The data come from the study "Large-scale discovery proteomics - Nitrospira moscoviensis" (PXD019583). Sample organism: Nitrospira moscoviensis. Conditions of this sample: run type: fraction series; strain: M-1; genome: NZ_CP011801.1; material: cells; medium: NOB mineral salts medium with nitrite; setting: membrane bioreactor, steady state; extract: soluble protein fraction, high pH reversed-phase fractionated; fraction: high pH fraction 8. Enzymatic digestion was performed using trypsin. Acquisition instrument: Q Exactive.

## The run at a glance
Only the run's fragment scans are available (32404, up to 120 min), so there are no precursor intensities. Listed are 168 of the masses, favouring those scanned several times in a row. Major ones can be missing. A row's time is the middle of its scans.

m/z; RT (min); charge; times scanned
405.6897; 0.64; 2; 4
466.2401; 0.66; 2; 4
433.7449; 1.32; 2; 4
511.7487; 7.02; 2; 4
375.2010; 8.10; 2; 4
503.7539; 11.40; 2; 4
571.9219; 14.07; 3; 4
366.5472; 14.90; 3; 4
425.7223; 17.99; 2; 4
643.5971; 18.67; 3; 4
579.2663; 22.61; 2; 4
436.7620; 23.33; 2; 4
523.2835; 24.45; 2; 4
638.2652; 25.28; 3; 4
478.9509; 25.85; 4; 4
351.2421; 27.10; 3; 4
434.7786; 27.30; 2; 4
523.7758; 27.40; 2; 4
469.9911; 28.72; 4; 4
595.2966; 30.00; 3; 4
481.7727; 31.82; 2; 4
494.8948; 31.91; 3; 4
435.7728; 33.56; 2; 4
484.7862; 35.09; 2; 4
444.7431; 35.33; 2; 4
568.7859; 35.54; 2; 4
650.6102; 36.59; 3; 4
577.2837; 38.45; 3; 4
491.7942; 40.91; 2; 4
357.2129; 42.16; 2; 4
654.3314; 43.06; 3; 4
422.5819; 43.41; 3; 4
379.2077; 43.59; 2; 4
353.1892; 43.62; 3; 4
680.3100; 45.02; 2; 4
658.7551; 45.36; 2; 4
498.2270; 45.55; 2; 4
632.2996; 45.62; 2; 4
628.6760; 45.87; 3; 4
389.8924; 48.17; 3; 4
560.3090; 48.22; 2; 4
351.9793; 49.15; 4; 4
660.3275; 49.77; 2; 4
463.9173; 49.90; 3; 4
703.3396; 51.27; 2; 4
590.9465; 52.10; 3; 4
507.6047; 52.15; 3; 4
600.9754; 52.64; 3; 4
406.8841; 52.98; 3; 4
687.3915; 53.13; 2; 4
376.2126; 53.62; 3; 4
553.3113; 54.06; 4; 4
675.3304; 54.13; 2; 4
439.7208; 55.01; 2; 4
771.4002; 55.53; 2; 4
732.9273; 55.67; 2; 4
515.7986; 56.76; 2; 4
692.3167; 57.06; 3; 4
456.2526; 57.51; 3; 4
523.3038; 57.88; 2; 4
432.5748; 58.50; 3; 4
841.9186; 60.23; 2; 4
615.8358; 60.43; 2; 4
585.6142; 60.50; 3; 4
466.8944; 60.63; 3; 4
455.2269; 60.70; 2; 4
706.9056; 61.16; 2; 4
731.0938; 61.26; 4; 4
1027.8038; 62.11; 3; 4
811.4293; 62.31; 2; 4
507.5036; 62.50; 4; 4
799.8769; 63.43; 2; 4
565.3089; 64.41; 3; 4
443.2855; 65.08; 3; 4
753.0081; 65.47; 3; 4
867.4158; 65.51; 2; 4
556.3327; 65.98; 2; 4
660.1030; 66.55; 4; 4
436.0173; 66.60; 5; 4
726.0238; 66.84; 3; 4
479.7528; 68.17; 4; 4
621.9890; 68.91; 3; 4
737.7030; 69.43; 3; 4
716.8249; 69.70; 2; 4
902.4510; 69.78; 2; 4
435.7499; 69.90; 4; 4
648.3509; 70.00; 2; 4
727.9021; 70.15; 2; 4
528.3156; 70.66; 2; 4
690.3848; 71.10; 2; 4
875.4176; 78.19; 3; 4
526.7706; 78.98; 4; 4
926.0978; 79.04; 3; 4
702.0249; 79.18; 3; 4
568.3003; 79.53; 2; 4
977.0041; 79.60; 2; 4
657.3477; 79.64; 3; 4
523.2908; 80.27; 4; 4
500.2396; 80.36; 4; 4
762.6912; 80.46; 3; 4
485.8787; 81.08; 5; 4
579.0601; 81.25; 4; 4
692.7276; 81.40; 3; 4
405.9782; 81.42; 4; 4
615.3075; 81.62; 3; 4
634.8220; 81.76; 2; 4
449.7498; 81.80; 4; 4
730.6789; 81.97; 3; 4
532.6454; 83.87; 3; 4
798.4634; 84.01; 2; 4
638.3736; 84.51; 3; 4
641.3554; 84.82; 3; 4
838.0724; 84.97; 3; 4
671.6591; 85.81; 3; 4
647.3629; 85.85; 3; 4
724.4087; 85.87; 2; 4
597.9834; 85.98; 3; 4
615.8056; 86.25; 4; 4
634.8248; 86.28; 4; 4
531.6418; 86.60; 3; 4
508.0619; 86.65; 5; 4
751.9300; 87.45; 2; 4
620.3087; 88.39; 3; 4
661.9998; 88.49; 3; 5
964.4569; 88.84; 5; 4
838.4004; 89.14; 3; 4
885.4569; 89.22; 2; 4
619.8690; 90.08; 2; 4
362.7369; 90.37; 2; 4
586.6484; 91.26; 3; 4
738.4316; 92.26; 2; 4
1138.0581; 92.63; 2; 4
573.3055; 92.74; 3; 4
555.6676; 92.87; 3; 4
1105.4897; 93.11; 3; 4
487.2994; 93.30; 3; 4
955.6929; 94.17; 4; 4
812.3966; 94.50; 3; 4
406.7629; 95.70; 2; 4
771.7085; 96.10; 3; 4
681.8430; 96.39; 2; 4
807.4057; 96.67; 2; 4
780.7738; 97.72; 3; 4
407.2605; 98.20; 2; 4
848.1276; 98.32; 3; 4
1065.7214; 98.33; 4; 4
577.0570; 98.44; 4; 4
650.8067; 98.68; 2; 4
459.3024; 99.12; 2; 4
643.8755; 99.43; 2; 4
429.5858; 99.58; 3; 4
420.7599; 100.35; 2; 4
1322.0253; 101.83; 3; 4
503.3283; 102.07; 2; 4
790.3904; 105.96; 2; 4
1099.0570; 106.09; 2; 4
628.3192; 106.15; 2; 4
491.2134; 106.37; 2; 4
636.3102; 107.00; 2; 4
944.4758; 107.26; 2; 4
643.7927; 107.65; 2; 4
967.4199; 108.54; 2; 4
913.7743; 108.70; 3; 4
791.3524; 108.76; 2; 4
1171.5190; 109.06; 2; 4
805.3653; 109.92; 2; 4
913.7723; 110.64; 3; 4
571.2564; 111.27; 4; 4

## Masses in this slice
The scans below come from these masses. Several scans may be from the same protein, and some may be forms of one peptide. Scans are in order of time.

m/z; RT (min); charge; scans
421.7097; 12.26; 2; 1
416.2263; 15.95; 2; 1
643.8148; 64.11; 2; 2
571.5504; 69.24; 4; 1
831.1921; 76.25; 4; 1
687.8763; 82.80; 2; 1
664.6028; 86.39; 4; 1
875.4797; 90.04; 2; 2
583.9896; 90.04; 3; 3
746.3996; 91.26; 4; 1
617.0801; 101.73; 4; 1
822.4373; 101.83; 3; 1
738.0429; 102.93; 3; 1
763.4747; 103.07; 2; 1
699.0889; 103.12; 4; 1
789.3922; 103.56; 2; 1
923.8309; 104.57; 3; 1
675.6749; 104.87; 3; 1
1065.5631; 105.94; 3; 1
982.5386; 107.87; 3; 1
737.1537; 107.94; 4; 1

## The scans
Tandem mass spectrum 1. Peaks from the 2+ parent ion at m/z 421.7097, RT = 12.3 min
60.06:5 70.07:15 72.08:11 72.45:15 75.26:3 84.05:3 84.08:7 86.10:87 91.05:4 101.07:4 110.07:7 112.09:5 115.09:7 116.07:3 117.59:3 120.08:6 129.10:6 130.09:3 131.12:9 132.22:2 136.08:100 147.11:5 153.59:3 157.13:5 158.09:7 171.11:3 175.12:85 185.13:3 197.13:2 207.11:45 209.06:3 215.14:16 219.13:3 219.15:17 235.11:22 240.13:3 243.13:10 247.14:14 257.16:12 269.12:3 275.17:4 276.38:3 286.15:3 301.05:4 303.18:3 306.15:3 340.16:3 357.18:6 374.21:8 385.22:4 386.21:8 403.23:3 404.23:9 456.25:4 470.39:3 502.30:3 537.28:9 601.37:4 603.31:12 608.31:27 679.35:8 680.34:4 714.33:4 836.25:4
Interpretation: YAAYAQR (99%)
Source protein: Uncharacterized protein (NITMOv2_3356, A0A0K2GFL3)
Fragment annotation: {"imm(Q-NH3)": 84.05, "imm(Q)": 101.07, "imm(R-NH3)": 112.09, "imm(Y)": 136.08, "y1-NH3": 158.09, "y1": 175.12, "a2": 207.11, "b2": 235.11, "y2-NH3": 286.15, "y2": 303.18, "b3": 306.15, "y3": 374.21, "y4": 537.28, "y5": 608.31, "y6": 679.35}

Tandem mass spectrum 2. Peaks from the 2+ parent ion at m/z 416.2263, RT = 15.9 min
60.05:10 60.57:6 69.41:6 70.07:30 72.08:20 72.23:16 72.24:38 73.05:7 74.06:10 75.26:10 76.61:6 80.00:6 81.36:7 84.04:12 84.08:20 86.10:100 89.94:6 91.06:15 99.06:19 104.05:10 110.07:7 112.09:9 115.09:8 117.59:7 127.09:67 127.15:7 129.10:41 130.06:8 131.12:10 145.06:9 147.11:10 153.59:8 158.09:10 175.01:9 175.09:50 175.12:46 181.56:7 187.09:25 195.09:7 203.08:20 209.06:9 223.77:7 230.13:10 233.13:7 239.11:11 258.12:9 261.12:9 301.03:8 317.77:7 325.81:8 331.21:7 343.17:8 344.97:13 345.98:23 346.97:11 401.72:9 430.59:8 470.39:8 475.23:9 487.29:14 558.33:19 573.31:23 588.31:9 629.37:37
Interpretation: AMAAQALR (98%)
Source protein: Uncharacterized protein (NITMOv2_3356, A0A0K2GFL3)
Fragment annotation: {"imm(Q-NH3)": 84.04, "imm(L/I)": 86.10, "imm(M)": 104.05, "imm(R-NH3)": 112.09, "y1-NH3": 158.09, "a2": 175.09, "y1": 175.12, "b2": 203.08, "y4": 487.29, "y5": 558.33, "y6": 629.37}

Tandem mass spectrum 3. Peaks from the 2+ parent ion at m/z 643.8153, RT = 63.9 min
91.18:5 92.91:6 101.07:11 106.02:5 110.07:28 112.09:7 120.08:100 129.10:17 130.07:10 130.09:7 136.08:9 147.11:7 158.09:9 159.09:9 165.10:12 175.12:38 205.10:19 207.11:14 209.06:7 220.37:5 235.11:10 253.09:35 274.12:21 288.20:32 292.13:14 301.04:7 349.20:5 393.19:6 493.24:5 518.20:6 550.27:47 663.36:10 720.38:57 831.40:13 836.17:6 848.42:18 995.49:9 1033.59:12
Interpretation: FGSFQGIGGFNR (99%)
Source protein: Putative general secretion pathway protein D (NITMOv2_4575, A0A0K2GJ26)
Fragment annotation: {"imm(Q)": 101.07, "imm(R-NH3)": 112.09, "imm(F)": 120.08, "y1-NH3": 158.09, "y1": 175.12, "b2": 205.10, "internal SF-CO": 207.11, "internal SF": 235.11, "b3-H2O": 274.12, "b3": 292.13, "y5": 550.27, "y6": 663.36, "y7": 720.38}

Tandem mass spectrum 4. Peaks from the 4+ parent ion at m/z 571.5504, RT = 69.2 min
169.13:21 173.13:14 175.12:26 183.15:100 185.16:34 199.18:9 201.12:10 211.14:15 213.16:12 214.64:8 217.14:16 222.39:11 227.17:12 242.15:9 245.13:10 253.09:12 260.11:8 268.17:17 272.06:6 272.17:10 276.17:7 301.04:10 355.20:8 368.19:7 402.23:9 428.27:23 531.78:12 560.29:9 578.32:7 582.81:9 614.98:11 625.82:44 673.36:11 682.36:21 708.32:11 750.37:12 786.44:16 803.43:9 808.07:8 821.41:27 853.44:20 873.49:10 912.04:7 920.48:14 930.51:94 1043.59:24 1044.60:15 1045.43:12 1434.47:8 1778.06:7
Interpretation: VLIDHGDAVISTC[Carbamidomethyl]VLFDRPR (99%)
Source protein: Uncharacterized protein (NITMOv2_3356, A0A0K2GFL3)
Fragment annotation: {"y1": 175.12, "a2": 185.16, "b2": 213.16, "y3^2+": 214.64, "y2": 272.17, "y6^2+": 402.23, "y3": 428.27, "y8^2+": 531.78, "b5": 578.32, "y16^3+": 614.98, "y10^2+": 625.82, "y11-H2O^2+": 673.36, "y11^2+": 682.36, "b7": 750.37, "y6-NH3": 786.44, "b8": 821.41, "y15^2+": 853.44, "b9": 920.48}

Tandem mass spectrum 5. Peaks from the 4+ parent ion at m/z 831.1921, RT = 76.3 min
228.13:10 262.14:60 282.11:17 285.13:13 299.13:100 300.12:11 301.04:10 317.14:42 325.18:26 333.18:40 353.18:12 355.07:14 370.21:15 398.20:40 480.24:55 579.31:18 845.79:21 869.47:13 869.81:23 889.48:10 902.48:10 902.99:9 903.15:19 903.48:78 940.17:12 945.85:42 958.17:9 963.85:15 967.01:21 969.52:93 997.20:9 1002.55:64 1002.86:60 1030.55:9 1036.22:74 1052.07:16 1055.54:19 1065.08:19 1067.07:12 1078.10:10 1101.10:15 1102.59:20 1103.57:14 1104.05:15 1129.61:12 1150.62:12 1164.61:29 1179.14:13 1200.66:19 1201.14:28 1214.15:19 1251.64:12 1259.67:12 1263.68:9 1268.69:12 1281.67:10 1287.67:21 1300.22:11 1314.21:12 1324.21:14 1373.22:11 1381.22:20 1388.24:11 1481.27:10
Interpretation: SQTVAQTAPGARPPIRPLTEFEAPVQVFADK (90%)
Source protein: Putative general secretion pathway protein D (NITMOv2_4575, A0A0K2GJ26)
Fragment annotation: {"internal VQ": 228.13, "y2": 262.14, "b3-H2O": 299.13, "b3-NH3": 300.12, "b3": 317.14, "internal PVQ": 325.18, "y3": 333.18, "b4-H2O": 398.20, "y4": 480.24, "y5": 579.31, "y23^3+": 845.79, "y24^3+": 869.47, "y24^3+ M+1": 869.81, "y25^3+": 903.15, "y8": 903.48, "y26^3+": 945.85, "y27^3+": 969.52, "b28^3+": 997.20, "y28^3+": 1002.55, "y29^3+": 1036.22, "b21-H2O^2+": 1101.10, "y10": 1103.57, "b23-H2O^2+": 1201.14, "y23-NH3^2+": 1259.67}

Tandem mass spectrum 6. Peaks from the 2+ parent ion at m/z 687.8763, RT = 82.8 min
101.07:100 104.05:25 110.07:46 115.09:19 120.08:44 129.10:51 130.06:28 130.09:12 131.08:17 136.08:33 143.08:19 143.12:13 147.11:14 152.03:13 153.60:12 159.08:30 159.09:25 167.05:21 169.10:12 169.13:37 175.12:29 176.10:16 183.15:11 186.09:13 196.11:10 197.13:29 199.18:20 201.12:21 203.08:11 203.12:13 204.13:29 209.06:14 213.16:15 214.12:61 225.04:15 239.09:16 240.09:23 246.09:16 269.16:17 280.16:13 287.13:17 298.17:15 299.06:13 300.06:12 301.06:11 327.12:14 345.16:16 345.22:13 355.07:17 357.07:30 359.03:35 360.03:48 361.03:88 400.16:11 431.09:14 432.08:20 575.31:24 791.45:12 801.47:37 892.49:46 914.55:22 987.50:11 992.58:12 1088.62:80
Interpretation: TGQPVTLFWGLR (99%)
Source protein: Putative FMN reductase (NITMOv2_0588, A0A0K2G843)
Fragment annotation: {"imm(Q)": 101.07, "imm(F)": 120.08, "a2": 131.08, "b2": 159.08, "imm(W)": 159.09, "y1": 175.12, "b3": 287.13, "y3": 345.22, "y6": 791.45, "y7": 892.49, "y9": 1088.62}

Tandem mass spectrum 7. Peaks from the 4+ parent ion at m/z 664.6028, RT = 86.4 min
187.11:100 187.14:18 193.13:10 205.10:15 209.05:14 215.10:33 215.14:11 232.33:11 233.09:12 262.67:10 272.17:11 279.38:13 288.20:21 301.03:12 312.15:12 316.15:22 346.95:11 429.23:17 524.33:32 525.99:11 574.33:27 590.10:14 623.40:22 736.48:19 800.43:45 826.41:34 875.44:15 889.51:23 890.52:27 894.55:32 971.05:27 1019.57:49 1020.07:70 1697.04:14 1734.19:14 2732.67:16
Interpretation: DVMTGNPYSVRPETTLGTLVHVLR (90%)
Source protein: CBS domain-containing protein (NITMOv2_3859, A0A0K2GH30)
Fragment annotation: {"a2": 187.11, "internal TL-CO": 187.14, "internal MT-CO": 205.10, "b2": 215.10, "internal TL": 215.14, "internal MT": 233.09, "y4^2+": 262.67, "y2": 288.20, "y4": 524.33, "y5": 623.40, "y6": 736.48, "y16^2+": 889.51, "y8": 894.55, "y17^2+": 971.05, "y18^2+": 1019.57, "y18^2+ M+1": 1020.07}

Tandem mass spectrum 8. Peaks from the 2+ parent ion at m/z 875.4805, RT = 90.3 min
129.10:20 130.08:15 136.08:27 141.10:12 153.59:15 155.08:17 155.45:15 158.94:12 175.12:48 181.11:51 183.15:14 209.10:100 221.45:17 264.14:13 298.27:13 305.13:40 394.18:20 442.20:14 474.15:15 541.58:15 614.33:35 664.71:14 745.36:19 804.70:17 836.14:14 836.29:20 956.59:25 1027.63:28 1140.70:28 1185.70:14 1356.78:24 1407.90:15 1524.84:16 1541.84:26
Interpretation: HANATDLAAVLTNLVAR (90%)
Source protein: Putative general secretion pathway protein D (NITMOv2_4575, A0A0K2GJ26)
Fragment annotation: {"y1": 175.12, "a2": 181.11, "b2": 209.10, "b3-H2O": 305.13, "b4": 394.18, "y9": 956.59, "y10": 1027.63, "y11": 1140.70, "y13": 1356.78, "y15-NH3": 1524.84, "y15": 1541.84}

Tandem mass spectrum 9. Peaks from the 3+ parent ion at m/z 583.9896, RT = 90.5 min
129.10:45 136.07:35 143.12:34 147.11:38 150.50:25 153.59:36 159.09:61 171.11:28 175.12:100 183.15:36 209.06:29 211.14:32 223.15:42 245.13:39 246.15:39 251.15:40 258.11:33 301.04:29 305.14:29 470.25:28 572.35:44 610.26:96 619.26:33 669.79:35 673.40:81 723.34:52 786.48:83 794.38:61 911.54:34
Interpretation: HANATDLAAVLTNLVAR (99%)
Source protein: Putative general secretion pathway protein D (NITMOv2_4575, A0A0K2GJ26)
Fragment annotation: {"internal AV-CO": 143.12, "internal AV": 171.11, "y1": 175.12, "y2": 246.15, "b3-H2O": 305.14, "y5": 572.35, "b6": 610.26, "y6": 673.40, "b7": 723.34, "y7": 786.48, "b8": 794.38}

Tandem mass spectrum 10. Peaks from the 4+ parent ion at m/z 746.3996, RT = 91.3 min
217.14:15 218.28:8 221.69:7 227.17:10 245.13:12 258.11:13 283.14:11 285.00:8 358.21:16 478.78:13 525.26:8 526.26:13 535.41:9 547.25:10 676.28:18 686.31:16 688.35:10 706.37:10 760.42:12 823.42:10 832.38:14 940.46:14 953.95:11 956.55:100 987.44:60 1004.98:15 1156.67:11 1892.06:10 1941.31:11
Interpretation: QEITAIAENVAQTIGSGAATVPVGPTTTKR at M+1 (55%); or another sequence or form (45%)
Source protein: Putative general secretion pathway protein D (NITMOv2_4575, A0A0K2GJ26), if the peptide is right
Fragment annotation: {"b2": 258.11, "y9^2+": 478.78, "b5-H2O": 525.26, "b5-NH3": 526.26, "y7": 760.42, "y9": 956.55, "y11": 1156.67}

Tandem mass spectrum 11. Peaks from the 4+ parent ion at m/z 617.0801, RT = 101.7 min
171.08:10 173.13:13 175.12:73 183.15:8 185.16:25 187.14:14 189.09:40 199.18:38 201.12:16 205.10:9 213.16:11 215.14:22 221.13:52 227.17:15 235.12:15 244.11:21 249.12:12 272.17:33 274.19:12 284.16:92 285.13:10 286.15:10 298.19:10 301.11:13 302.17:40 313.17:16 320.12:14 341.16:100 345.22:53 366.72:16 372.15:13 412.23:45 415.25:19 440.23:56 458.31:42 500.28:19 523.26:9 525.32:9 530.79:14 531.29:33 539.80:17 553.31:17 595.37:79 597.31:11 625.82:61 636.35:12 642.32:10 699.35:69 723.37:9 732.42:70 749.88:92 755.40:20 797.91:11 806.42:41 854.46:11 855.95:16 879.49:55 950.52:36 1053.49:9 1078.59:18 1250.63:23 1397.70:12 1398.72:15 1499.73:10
Interpretation: TSIIPGWVITFGDQAFHHIAVR (99%)
Source protein: 2-oxoadipate dioxygenase/decarboxylase (NITMOv2_4410, A0A0K2GIL1)
Fragment annotation: {"b2-H2O": 171.08, "internal SI-CO": 173.13, "y1": 175.12, "internal VI-CO": 185.16, "internal IT-CO": 187.14, "b2": 189.09, "internal II-CO": 199.18, "internal SI": 201.12, "internal FG": 205.10, "internal VI": 213.16, "internal IT": 215.14, "internal TF-CO": 221.13, "internal II": 227.17, "internal GW": 244.11, "internal TF": 249.12, "y2": 274.19, "b3-H2O": 284.16, "internal FH": 285.13, "internal WV": 286.15, "y5^2+": 298.19, "internal GDQ": 301.11, "b3": 302.17, "internal FGD": 320.12, "internal PGW": 341.16, "y3": 345.22, "y6^2+": 366.72, "internal GDQA": 372.15, "b4": 415.25, "internal PGWV": 440.23, "y4": 458.31, "internal WVIT": 500.28, "y9-NH3^2+": 531.29, "y9^2+": 539.80, "internal PGWVI": 553.31, "y5": 595.37, "y10^2+": 597.31, "y11^2+": 625.82, "y12^2+": 699.35, "y6": 732.42, "y13^2+": 749.88, "b7": 755.40, "y14-NH3^2+": 797.91, "y14^2+": 806.42, "b8": 854.46, "y15^2+": 855.95, "y7": 879.49, "y8": 950.52, "y9": 1078.59, "y11": 1250.63, "y12": 1397.70, "y12 M+1": 1398.72}

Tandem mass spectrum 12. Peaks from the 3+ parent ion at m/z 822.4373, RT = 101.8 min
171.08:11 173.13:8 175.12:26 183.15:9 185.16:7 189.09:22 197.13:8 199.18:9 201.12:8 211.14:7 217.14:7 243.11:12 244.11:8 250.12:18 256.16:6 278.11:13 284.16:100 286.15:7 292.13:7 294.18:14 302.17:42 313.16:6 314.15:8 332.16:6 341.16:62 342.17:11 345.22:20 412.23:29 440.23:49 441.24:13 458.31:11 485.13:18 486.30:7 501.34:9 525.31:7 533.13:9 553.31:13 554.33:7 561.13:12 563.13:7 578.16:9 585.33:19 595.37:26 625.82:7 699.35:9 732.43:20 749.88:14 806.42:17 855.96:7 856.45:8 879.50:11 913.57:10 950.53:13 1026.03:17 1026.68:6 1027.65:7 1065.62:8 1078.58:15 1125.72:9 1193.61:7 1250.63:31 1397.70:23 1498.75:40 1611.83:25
The same neutral mass as scan 11, at another charge and at about the same time. Shared peaks include that scan's y9, y11, y11^2+, y12, y12^2+, y13^2+, y14^2+ and y15^2+.
Interpretation: TSIIPGWVITFGDQAFHHIAVR (99%)
Source protein: 2-oxoadipate dioxygenase/decarboxylase (NITMOv2_4410, A0A0K2GIL1)
Fragment annotation: {"b2-H2O": 171.08, "internal SI-CO": 173.13, "y1": 175.12, "internal IP-CO": 183.15, "b2": 189.09, "internal SI": 201.12, "internal IP": 211.14, "internal GW": 244.11, "b3-H2O": 284.16, "internal WV": 286.15, "b3": 302.17, "internal PGW": 341.16, "y3": 345.22, "internal PGWV": 440.23, "y4": 458.31, "internal PGWVI": 553.31, "y5": 595.37, "y11^2+": 625.82, "y12^2+": 699.35, "y6": 732.43, "y13^2+": 749.88, "y14^2+": 806.42, "y15^2+": 855.96, "y15^2+ M+1": 856.45, "y7": 879.50, "y8": 950.53, "y18^2+": 1026.03, "y9": 1078.58, "y10": 1193.61, "y11": 1250.63, "y12": 1397.70, "y13": 1498.75, "y14": 1611.83}

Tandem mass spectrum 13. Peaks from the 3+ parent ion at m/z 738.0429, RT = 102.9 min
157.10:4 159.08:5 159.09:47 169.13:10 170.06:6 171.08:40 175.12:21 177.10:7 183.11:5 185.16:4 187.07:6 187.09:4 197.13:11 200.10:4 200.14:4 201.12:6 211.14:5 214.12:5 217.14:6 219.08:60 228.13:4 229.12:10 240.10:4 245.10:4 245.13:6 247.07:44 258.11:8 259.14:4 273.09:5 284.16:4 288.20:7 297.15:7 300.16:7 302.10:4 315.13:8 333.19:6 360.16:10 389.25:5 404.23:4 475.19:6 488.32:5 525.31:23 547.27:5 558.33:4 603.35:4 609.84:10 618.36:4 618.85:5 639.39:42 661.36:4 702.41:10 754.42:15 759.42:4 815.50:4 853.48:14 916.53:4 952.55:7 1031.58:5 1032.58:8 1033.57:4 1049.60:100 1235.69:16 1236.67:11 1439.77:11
Interpretation: DMLDAAGVGFWPVVDHLTLR (99%)
Source protein: 2-oxoadipate dioxygenase/decarboxylase (NITMOv2_4410, A0A0K2GIL1)
Fragment annotation: {"internal GV": 157.10, "internal DA-CO": 159.08, "imm(W)": 159.09, "internal PV-CO": 169.13, "y1": 175.12, "internal DA": 187.07, "internal PV": 197.13, "internal AAG": 200.10, "internal LD-CO": 201.12, "internal GVG": 214.12, "internal ML-CO": 217.14, "a2": 219.08, "internal AGV": 228.13, "internal LD": 229.12, "internal ML": 245.13, "b2": 247.07, "internal DAA": 258.11, "y2": 288.20, "internal LDA": 300.16, "internal DAAG": 315.13, "b3": 360.16, "y3": 389.25, "b4": 475.19, "y9^2+": 525.31, "y10-NH3^2+": 609.84, "y5": 639.39, "internal PVVDHL": 661.36, "y6": 754.42, "y7": 853.48, "y8": 952.55, "y9-NH3": 1032.58, "y9": 1049.60, "y10": 1235.69, "y12": 1439.77}

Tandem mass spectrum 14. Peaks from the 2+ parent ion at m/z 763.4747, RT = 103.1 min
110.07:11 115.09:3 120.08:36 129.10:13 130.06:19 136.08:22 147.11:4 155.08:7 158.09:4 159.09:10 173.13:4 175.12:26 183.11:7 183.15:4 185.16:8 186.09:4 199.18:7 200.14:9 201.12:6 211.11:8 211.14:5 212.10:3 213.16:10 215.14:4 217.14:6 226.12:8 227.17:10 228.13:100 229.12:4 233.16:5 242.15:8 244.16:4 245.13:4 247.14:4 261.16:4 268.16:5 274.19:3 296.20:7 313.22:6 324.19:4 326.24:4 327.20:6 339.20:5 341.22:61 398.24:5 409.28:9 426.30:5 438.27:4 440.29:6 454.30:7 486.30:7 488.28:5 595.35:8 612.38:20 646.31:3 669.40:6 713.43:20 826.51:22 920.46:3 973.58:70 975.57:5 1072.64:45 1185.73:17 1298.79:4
Interpretation: LNLLVFLTPQLVR (99%)
Source protein: Putative general secretion pathway protein D (NITMOv2_4575, A0A0K2GJ26)
Fragment annotation: {"imm(F)": 120.08, "y1-NH3": 158.09, "y1": 175.12, "internal LV-CO": 185.16, "internal LL-CO": 199.18, "a2": 200.14, "b2-NH3": 211.11, "internal LV": 213.16, "internal LT": 215.14, "internal PQ": 226.12, "internal LL": 227.17, "b2": 228.13, "internal FL-CO": 233.16, "internal QL": 242.15, "internal VF": 247.14, "internal FL": 261.16, "y2": 274.19, "a3": 313.22, "b3-NH3": 324.19, "internal LLV": 326.24, "internal PQL": 339.20, "b3": 341.22, "a4": 426.30, "internal PQLV": 438.27, "b4": 454.30, "y5-NH3": 595.35, "y5": 612.38, "y6": 713.43, "y7": 826.51, "y8": 973.58, "y9": 1072.64, "y10": 1185.73}

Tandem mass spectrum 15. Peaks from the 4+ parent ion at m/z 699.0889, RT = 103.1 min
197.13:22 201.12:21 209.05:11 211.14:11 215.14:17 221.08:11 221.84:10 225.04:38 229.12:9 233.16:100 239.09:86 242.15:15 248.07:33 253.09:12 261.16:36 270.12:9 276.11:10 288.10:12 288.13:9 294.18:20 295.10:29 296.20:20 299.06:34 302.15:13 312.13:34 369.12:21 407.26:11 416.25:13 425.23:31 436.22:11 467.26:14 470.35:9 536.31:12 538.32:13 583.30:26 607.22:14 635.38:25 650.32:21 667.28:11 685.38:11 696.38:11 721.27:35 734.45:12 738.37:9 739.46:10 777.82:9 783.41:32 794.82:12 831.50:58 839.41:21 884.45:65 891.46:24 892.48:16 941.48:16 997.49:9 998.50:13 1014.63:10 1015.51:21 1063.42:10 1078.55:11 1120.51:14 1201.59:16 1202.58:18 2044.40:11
Interpretation: FLSC[Carbamidomethyl]MGAMHWDHIDFLPVVELFK at M+1 (90%)
Source protein: Uncharacterized protein (NITMOv2_3356, A0A0K2GFL3)
Fragment annotation: {"a2": 233.16, "b2": 261.16, "y2": 294.18, "internal PVV": 296.20, "y3": 407.26, "y7^2+": 416.25, "y4": 536.31, "internal PVVEL": 538.32, "y5": 635.38, "y6": 734.45, "y7": 831.50}

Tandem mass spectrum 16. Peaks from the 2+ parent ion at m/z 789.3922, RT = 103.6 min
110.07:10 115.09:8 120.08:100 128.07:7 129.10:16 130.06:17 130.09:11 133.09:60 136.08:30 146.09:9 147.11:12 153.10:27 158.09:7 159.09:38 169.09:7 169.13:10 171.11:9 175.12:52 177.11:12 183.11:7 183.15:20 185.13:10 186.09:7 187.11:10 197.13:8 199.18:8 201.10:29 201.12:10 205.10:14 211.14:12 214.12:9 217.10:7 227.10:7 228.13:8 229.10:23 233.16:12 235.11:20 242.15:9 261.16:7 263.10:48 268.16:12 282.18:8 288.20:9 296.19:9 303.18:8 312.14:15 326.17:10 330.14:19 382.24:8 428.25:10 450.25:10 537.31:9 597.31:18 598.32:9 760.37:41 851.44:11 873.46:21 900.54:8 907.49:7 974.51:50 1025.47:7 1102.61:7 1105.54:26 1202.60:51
Interpretation: FDLPMTLYFFGAR (99%)
Source protein: Lipoprotein (NITMOv2_1120, A0A0K2G9A4)
Fragment annotation: {"imm(F)": 120.08, "imm(Y)": 136.08, "y1-NH3": 158.09, "y1": 175.12, "internal LP-CO": 183.15, "internal PM-CO": 201.10, "internal FG": 205.10, "internal LP": 211.14, "internal PM": 229.10, "a2": 235.11, "b2": 263.10, "y3": 303.18, "internal PMT-H2O": 312.14, "internal DLP": 326.17, "internal PMT": 330.14, "y4": 450.25, "y5": 597.31, "y6": 760.37, "y7": 873.46, "y8": 974.51, "y9": 1105.54, "y10": 1202.60}

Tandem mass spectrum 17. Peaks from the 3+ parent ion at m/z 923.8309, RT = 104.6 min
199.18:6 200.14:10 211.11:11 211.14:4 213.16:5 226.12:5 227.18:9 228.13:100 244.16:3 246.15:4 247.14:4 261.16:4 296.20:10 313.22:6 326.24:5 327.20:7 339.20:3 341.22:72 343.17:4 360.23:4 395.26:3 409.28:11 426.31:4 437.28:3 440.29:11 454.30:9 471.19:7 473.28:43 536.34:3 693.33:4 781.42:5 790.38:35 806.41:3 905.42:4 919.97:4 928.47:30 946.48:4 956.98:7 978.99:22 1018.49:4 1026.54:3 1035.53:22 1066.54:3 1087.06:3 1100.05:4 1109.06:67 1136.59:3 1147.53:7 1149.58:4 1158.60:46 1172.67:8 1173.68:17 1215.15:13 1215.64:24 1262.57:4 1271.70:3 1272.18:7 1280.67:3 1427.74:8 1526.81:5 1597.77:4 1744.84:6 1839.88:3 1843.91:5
Compared with scan 14, the neutral mass is about 1243.54 Da heavier. The peaks in common include scan 14's b2, b3 and b4.
Interpretation: LNLLVFLTPQLVRDEIDMADLNAR (99%)
Source protein: Putative general secretion pathway protein D (NITMOv2_4575, A0A0K2GJ26)
Fragment annotation: {"internal LL-CO": 199.18, "a2": 200.14, "b2-NH3": 211.11, "internal LV": 213.16, "internal PQ": 226.12, "internal LL": 227.18, "b2": 228.13, "y2": 246.15, "internal VF": 247.14, "internal FL": 261.16, "a3": 313.22, "internal LLV": 326.24, "internal PQL": 339.20, "b3": 341.22, "y3-NH3": 343.17, "internal LVF": 360.23, "a4": 426.31, "b4-NH3": 437.28, "internal NLLV": 440.29, "b4": 454.30, "y4": 473.28, "b5-NH3": 536.34, "y7": 790.38, "y16^2+": 928.47, "y17^2+": 978.99, "y9": 1018.49, "y18^2+": 1035.53, "y19-H2O^2+": 1100.05, "y19^2+": 1109.06, "y10": 1147.53, "y20^2+": 1158.60, "y21^2+": 1215.15, "y21^2+ M+1": 1215.64, "y11": 1262.57}

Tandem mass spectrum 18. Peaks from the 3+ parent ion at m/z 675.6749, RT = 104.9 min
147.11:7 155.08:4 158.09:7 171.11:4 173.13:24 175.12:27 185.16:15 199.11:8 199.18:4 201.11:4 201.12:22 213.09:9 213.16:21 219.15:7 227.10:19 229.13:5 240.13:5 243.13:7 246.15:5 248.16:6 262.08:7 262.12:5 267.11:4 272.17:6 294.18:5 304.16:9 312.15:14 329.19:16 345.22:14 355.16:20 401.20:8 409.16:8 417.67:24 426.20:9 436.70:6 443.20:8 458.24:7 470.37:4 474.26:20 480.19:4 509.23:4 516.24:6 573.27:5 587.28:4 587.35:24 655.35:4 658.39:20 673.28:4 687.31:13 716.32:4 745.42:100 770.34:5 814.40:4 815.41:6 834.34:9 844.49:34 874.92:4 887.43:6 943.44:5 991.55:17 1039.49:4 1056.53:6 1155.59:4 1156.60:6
Interpretation: VTPEQAFNM[Oxidation]FVSALEVAR (99%)
Source protein: Putative general secretion pathway protein D (NITMOv2_4575, A0A0K2GJ26)
Fragment annotation: {"y1-NH3": 158.09, "internal VA": 171.11, "a2": 173.13, "y1": 175.12, "internal TP": 199.11, "b2": 201.12, "internal PE": 227.10, "y2-NH3": 229.13, "internal LE": 243.13, "y2": 246.15, "internal NM[Oxidation]": 262.08, "internal FN": 262.12, "y5^2+": 294.18, "y3": 345.22, "internal PEQ": 355.16, "internal SALE": 401.20, "internal PEQA": 426.20, "y4": 474.26, "internal AFNM[Oxidation]": 480.19, "internal PEQAF": 573.27, "y5": 587.35, "y6": 658.39, "internal PEQAFN": 687.31, "y7": 745.42, "y8": 844.49, "b8": 887.43, "y9": 991.55}
Likely co-fragmented peptide: VLIPDVMVVIENLEEPGR (3+), giving b2 213.16, y3 329.19, y5 587.28, y7 814.40, y8 943.44, y9 1056.53, y10 1155.59

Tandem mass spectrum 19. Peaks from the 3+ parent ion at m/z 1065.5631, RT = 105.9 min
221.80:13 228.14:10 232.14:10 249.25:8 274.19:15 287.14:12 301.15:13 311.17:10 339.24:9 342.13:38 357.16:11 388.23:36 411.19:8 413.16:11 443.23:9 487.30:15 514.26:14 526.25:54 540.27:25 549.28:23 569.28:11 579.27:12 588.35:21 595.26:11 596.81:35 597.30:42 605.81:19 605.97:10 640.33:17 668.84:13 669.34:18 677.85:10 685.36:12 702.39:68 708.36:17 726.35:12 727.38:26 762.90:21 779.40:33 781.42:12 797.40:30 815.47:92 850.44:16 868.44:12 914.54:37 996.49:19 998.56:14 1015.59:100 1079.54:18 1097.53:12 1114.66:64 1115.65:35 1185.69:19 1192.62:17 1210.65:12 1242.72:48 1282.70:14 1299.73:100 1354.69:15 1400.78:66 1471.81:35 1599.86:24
Interpretation: APEDLASIAQTISGVAAGAATGGAVTVLNTVNVR (99%)
Source protein: Putative general secretion pathway protein D (NITMOv2_4575, A0A0K2GJ26)
Fragment annotation: {"internal LN": 228.14, "y2": 274.19, "internal ATGG": 287.14, "internal AQT": 301.15, "internal PED": 342.13, "y3": 388.23, "b4": 413.16, "y4": 487.30, "b5": 526.25, "b6-H2O": 579.27, "y5": 588.35, "b6": 597.30, "y6-NH3": 685.36, "y6": 702.39, "b8-H2O": 779.40, "b8": 797.40, "y7": 815.47, "b9-H2O": 850.44, "b9": 868.44, "y8": 914.54, "b10": 996.49, "y9-NH3": 998.56, "y9": 1015.59, "b11-H2O": 1079.54, "b11": 1097.53, "y10": 1114.66, "y11": 1185.69, "b12-H2O": 1192.62, "b12": 1210.65, "y12": 1242.72, "y13-NH3": 1282.70, "y13": 1299.73, "b14": 1354.69, "y14": 1400.78, "y15": 1471.81, "y17": 1599.86}

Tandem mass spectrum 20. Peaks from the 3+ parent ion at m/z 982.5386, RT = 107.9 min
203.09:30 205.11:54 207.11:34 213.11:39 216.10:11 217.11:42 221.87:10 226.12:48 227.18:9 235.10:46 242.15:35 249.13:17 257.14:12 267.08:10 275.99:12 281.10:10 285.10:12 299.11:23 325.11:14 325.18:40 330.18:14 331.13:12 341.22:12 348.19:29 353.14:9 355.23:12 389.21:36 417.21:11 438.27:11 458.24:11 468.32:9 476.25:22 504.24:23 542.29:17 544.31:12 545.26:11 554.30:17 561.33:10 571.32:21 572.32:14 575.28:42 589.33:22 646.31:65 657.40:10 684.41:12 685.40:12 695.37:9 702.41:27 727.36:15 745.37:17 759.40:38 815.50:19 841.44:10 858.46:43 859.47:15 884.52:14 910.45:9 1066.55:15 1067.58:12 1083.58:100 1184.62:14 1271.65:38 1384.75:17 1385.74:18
Interpretation: SFLQLLLSLTDTNILSTPQVLAADNQK at M+2 (98%)
Source protein: Putative general secretion pathway protein D (NITMOv2_4575, A0A0K2GJ26)
Fragment annotation: {"a2": 207.11, "internal TN": 216.10, "internal PQ": 226.12, "internal LL": 227.18, "b2": 235.10, "internal LQ": 242.15, "internal PQV": 325.18, "b3-H2O": 330.18, "internal NIL": 341.22, "b3": 348.19, "internal LQL": 355.23, "y3": 389.21, "internal PQVL": 438.27, "b4-H2O": 458.24, "internal LQLL": 468.32, "b4": 476.25, "y4": 504.24, "y10^2+": 542.29, "a5": 561.33, "b5-H2O": 571.32, "y5": 575.28, "b5": 589.33, "y6": 646.31, "b6-H2O": 684.41, "b6-NH3": 685.40, "b6": 702.41, "y7": 759.40, "b7": 815.50, "y8-NH3": 841.44, "y8": 858.46, "b8-H2O": 884.52, "y10-NH3": 1066.55, "y10": 1083.58, "y11": 1184.62, "y12": 1271.65, "y13": 1384.75, "y13 M+1": 1385.74}

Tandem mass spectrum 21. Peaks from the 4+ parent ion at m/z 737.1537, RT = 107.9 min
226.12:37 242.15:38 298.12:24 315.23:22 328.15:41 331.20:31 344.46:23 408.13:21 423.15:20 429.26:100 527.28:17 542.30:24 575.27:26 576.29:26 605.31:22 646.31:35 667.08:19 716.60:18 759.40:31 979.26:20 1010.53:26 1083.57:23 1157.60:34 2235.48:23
Interpretation: SFLQLLLSLTDTNILSTPQVLAADNQK at M+2 (55%); or another sequence or form (45%)
Source protein: Putative general secretion pathway protein D (NITMOv2_4575, A0A0K2GJ26), if the peptide is right
Fragment annotation: {"y10^2+": 542.30, "y5": 575.27, "y6": 646.31, "y7": 759.40, "y10": 1083.57}

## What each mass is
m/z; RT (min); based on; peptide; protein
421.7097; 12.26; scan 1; YAAYAQR; Uncharacterized protein (A0A0K2GFL3)
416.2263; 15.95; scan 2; AMAAQALR; Uncharacterized protein (A0A0K2GFL3)
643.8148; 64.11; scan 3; FGSFQGIGGFNR; Putative general secretion pathway protein D (A0A0K2GJ26)
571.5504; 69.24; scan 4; VLIDHGDAVISTC[Carbamidomethyl]VLFDRPR; Uncharacterized protein (A0A0K2GFL3)
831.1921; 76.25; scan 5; SQTVAQTAPGARPPIRPLTEFEAPVQVFADK; Putative general secretion pathway protein D (A0A0K2GJ26)
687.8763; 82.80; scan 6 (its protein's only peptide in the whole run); TGQPVTLFWGLR; Putative FMN reductase (A0A0K2G843) (rests on one peptide)
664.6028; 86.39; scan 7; DVMTGNPYSVRPETTLGTLVHVLR; CBS domain-containing protein (A0A0K2GH30)
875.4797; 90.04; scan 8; HANATDLAAVLTNLVAR; Putative general secretion pathway protein D (A0A0K2GJ26)
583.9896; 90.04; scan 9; HANATDLAAVLTNLVAR; Putative general secretion pathway protein D (A0A0K2GJ26)
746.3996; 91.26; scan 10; QEITAIAENVAQTIGSGAATVPVGPTTTKR at M+1 (uncertain); Putative general secretion pathway protein D (A0A0K2GJ26), if the peptide is right
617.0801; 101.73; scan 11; TSIIPGWVITFGDQAFHHIAVR; 2-oxoadipate dioxygenase/decarboxylase (A0A0K2GIL1)
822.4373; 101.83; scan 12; TSIIPGWVITFGDQAFHHIAVR; 2-oxoadipate dioxygenase/decarboxylase (A0A0K2GIL1)
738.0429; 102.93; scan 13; DMLDAAGVGFWPVVDHLTLR; 2-oxoadipate dioxygenase/decarboxylase (A0A0K2GIL1)
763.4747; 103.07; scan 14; LNLLVFLTPQLVR; Putative general secretion pathway protein D (A0A0K2GJ26)
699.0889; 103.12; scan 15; FLSC[Carbamidomethyl]MGAMHWDHIDFLPVVELFK at M+1; Uncharacterized protein (A0A0K2GFL3)
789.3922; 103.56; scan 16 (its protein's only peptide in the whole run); FDLPMTLYFFGAR; Lipoprotein (A0A0K2G9A4) (rests on one peptide)
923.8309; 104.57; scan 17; LNLLVFLTPQLVRDEIDMADLNAR; Putative general secretion pathway protein D (A0A0K2GJ26)
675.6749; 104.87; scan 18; VTPEQAFNM[Oxidation]FVSALEVAR; Putative general secretion pathway protein D (A0A0K2GJ26)
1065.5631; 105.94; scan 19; APEDLASIAQTISGVAAGAATGGAVTVLNTVNVR; Putative general secretion pathway protein D (A0A0K2GJ26)
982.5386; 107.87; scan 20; SFLQLLLSLTDTNILSTPQVLAADNQK at M+2; Putative general secretion pathway protein D (A0A0K2GJ26)
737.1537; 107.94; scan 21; SFLQLLLSLTDTNILSTPQVLAADNQK at M+2 (uncertain); Putative general secretion pathway protein D (A0A0K2GJ26), if the peptide is right

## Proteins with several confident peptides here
- Scans 1, 2, 4 and 15: 4 peptides of Uncharacterized protein (NITMOv2_3356, A0A0K2GFL3). These scans cover residues 122-129, 174-196, 432-451 and 459-465 of its 593 residues.
- Scans 3, 5, 8, 9, 14, 17, 18, 19 and 20: 8 peptides of Putative general secretion pathway protein D (NITMOv2_4575, A0A0K2GJ26). These scans cover residues 133-150, 181-228, 289-361 and 498-521 of its 567 residues. Scans 10 and 21 may belong here too.
- Scans 11, 12 and 13: 2 peptides of 2-oxoadipate dioxygenase/decarboxylase (NITMOv2_4410, A0A0K2GIL1). These scans cover residues 30-49 and 102-123 of its 198 residues.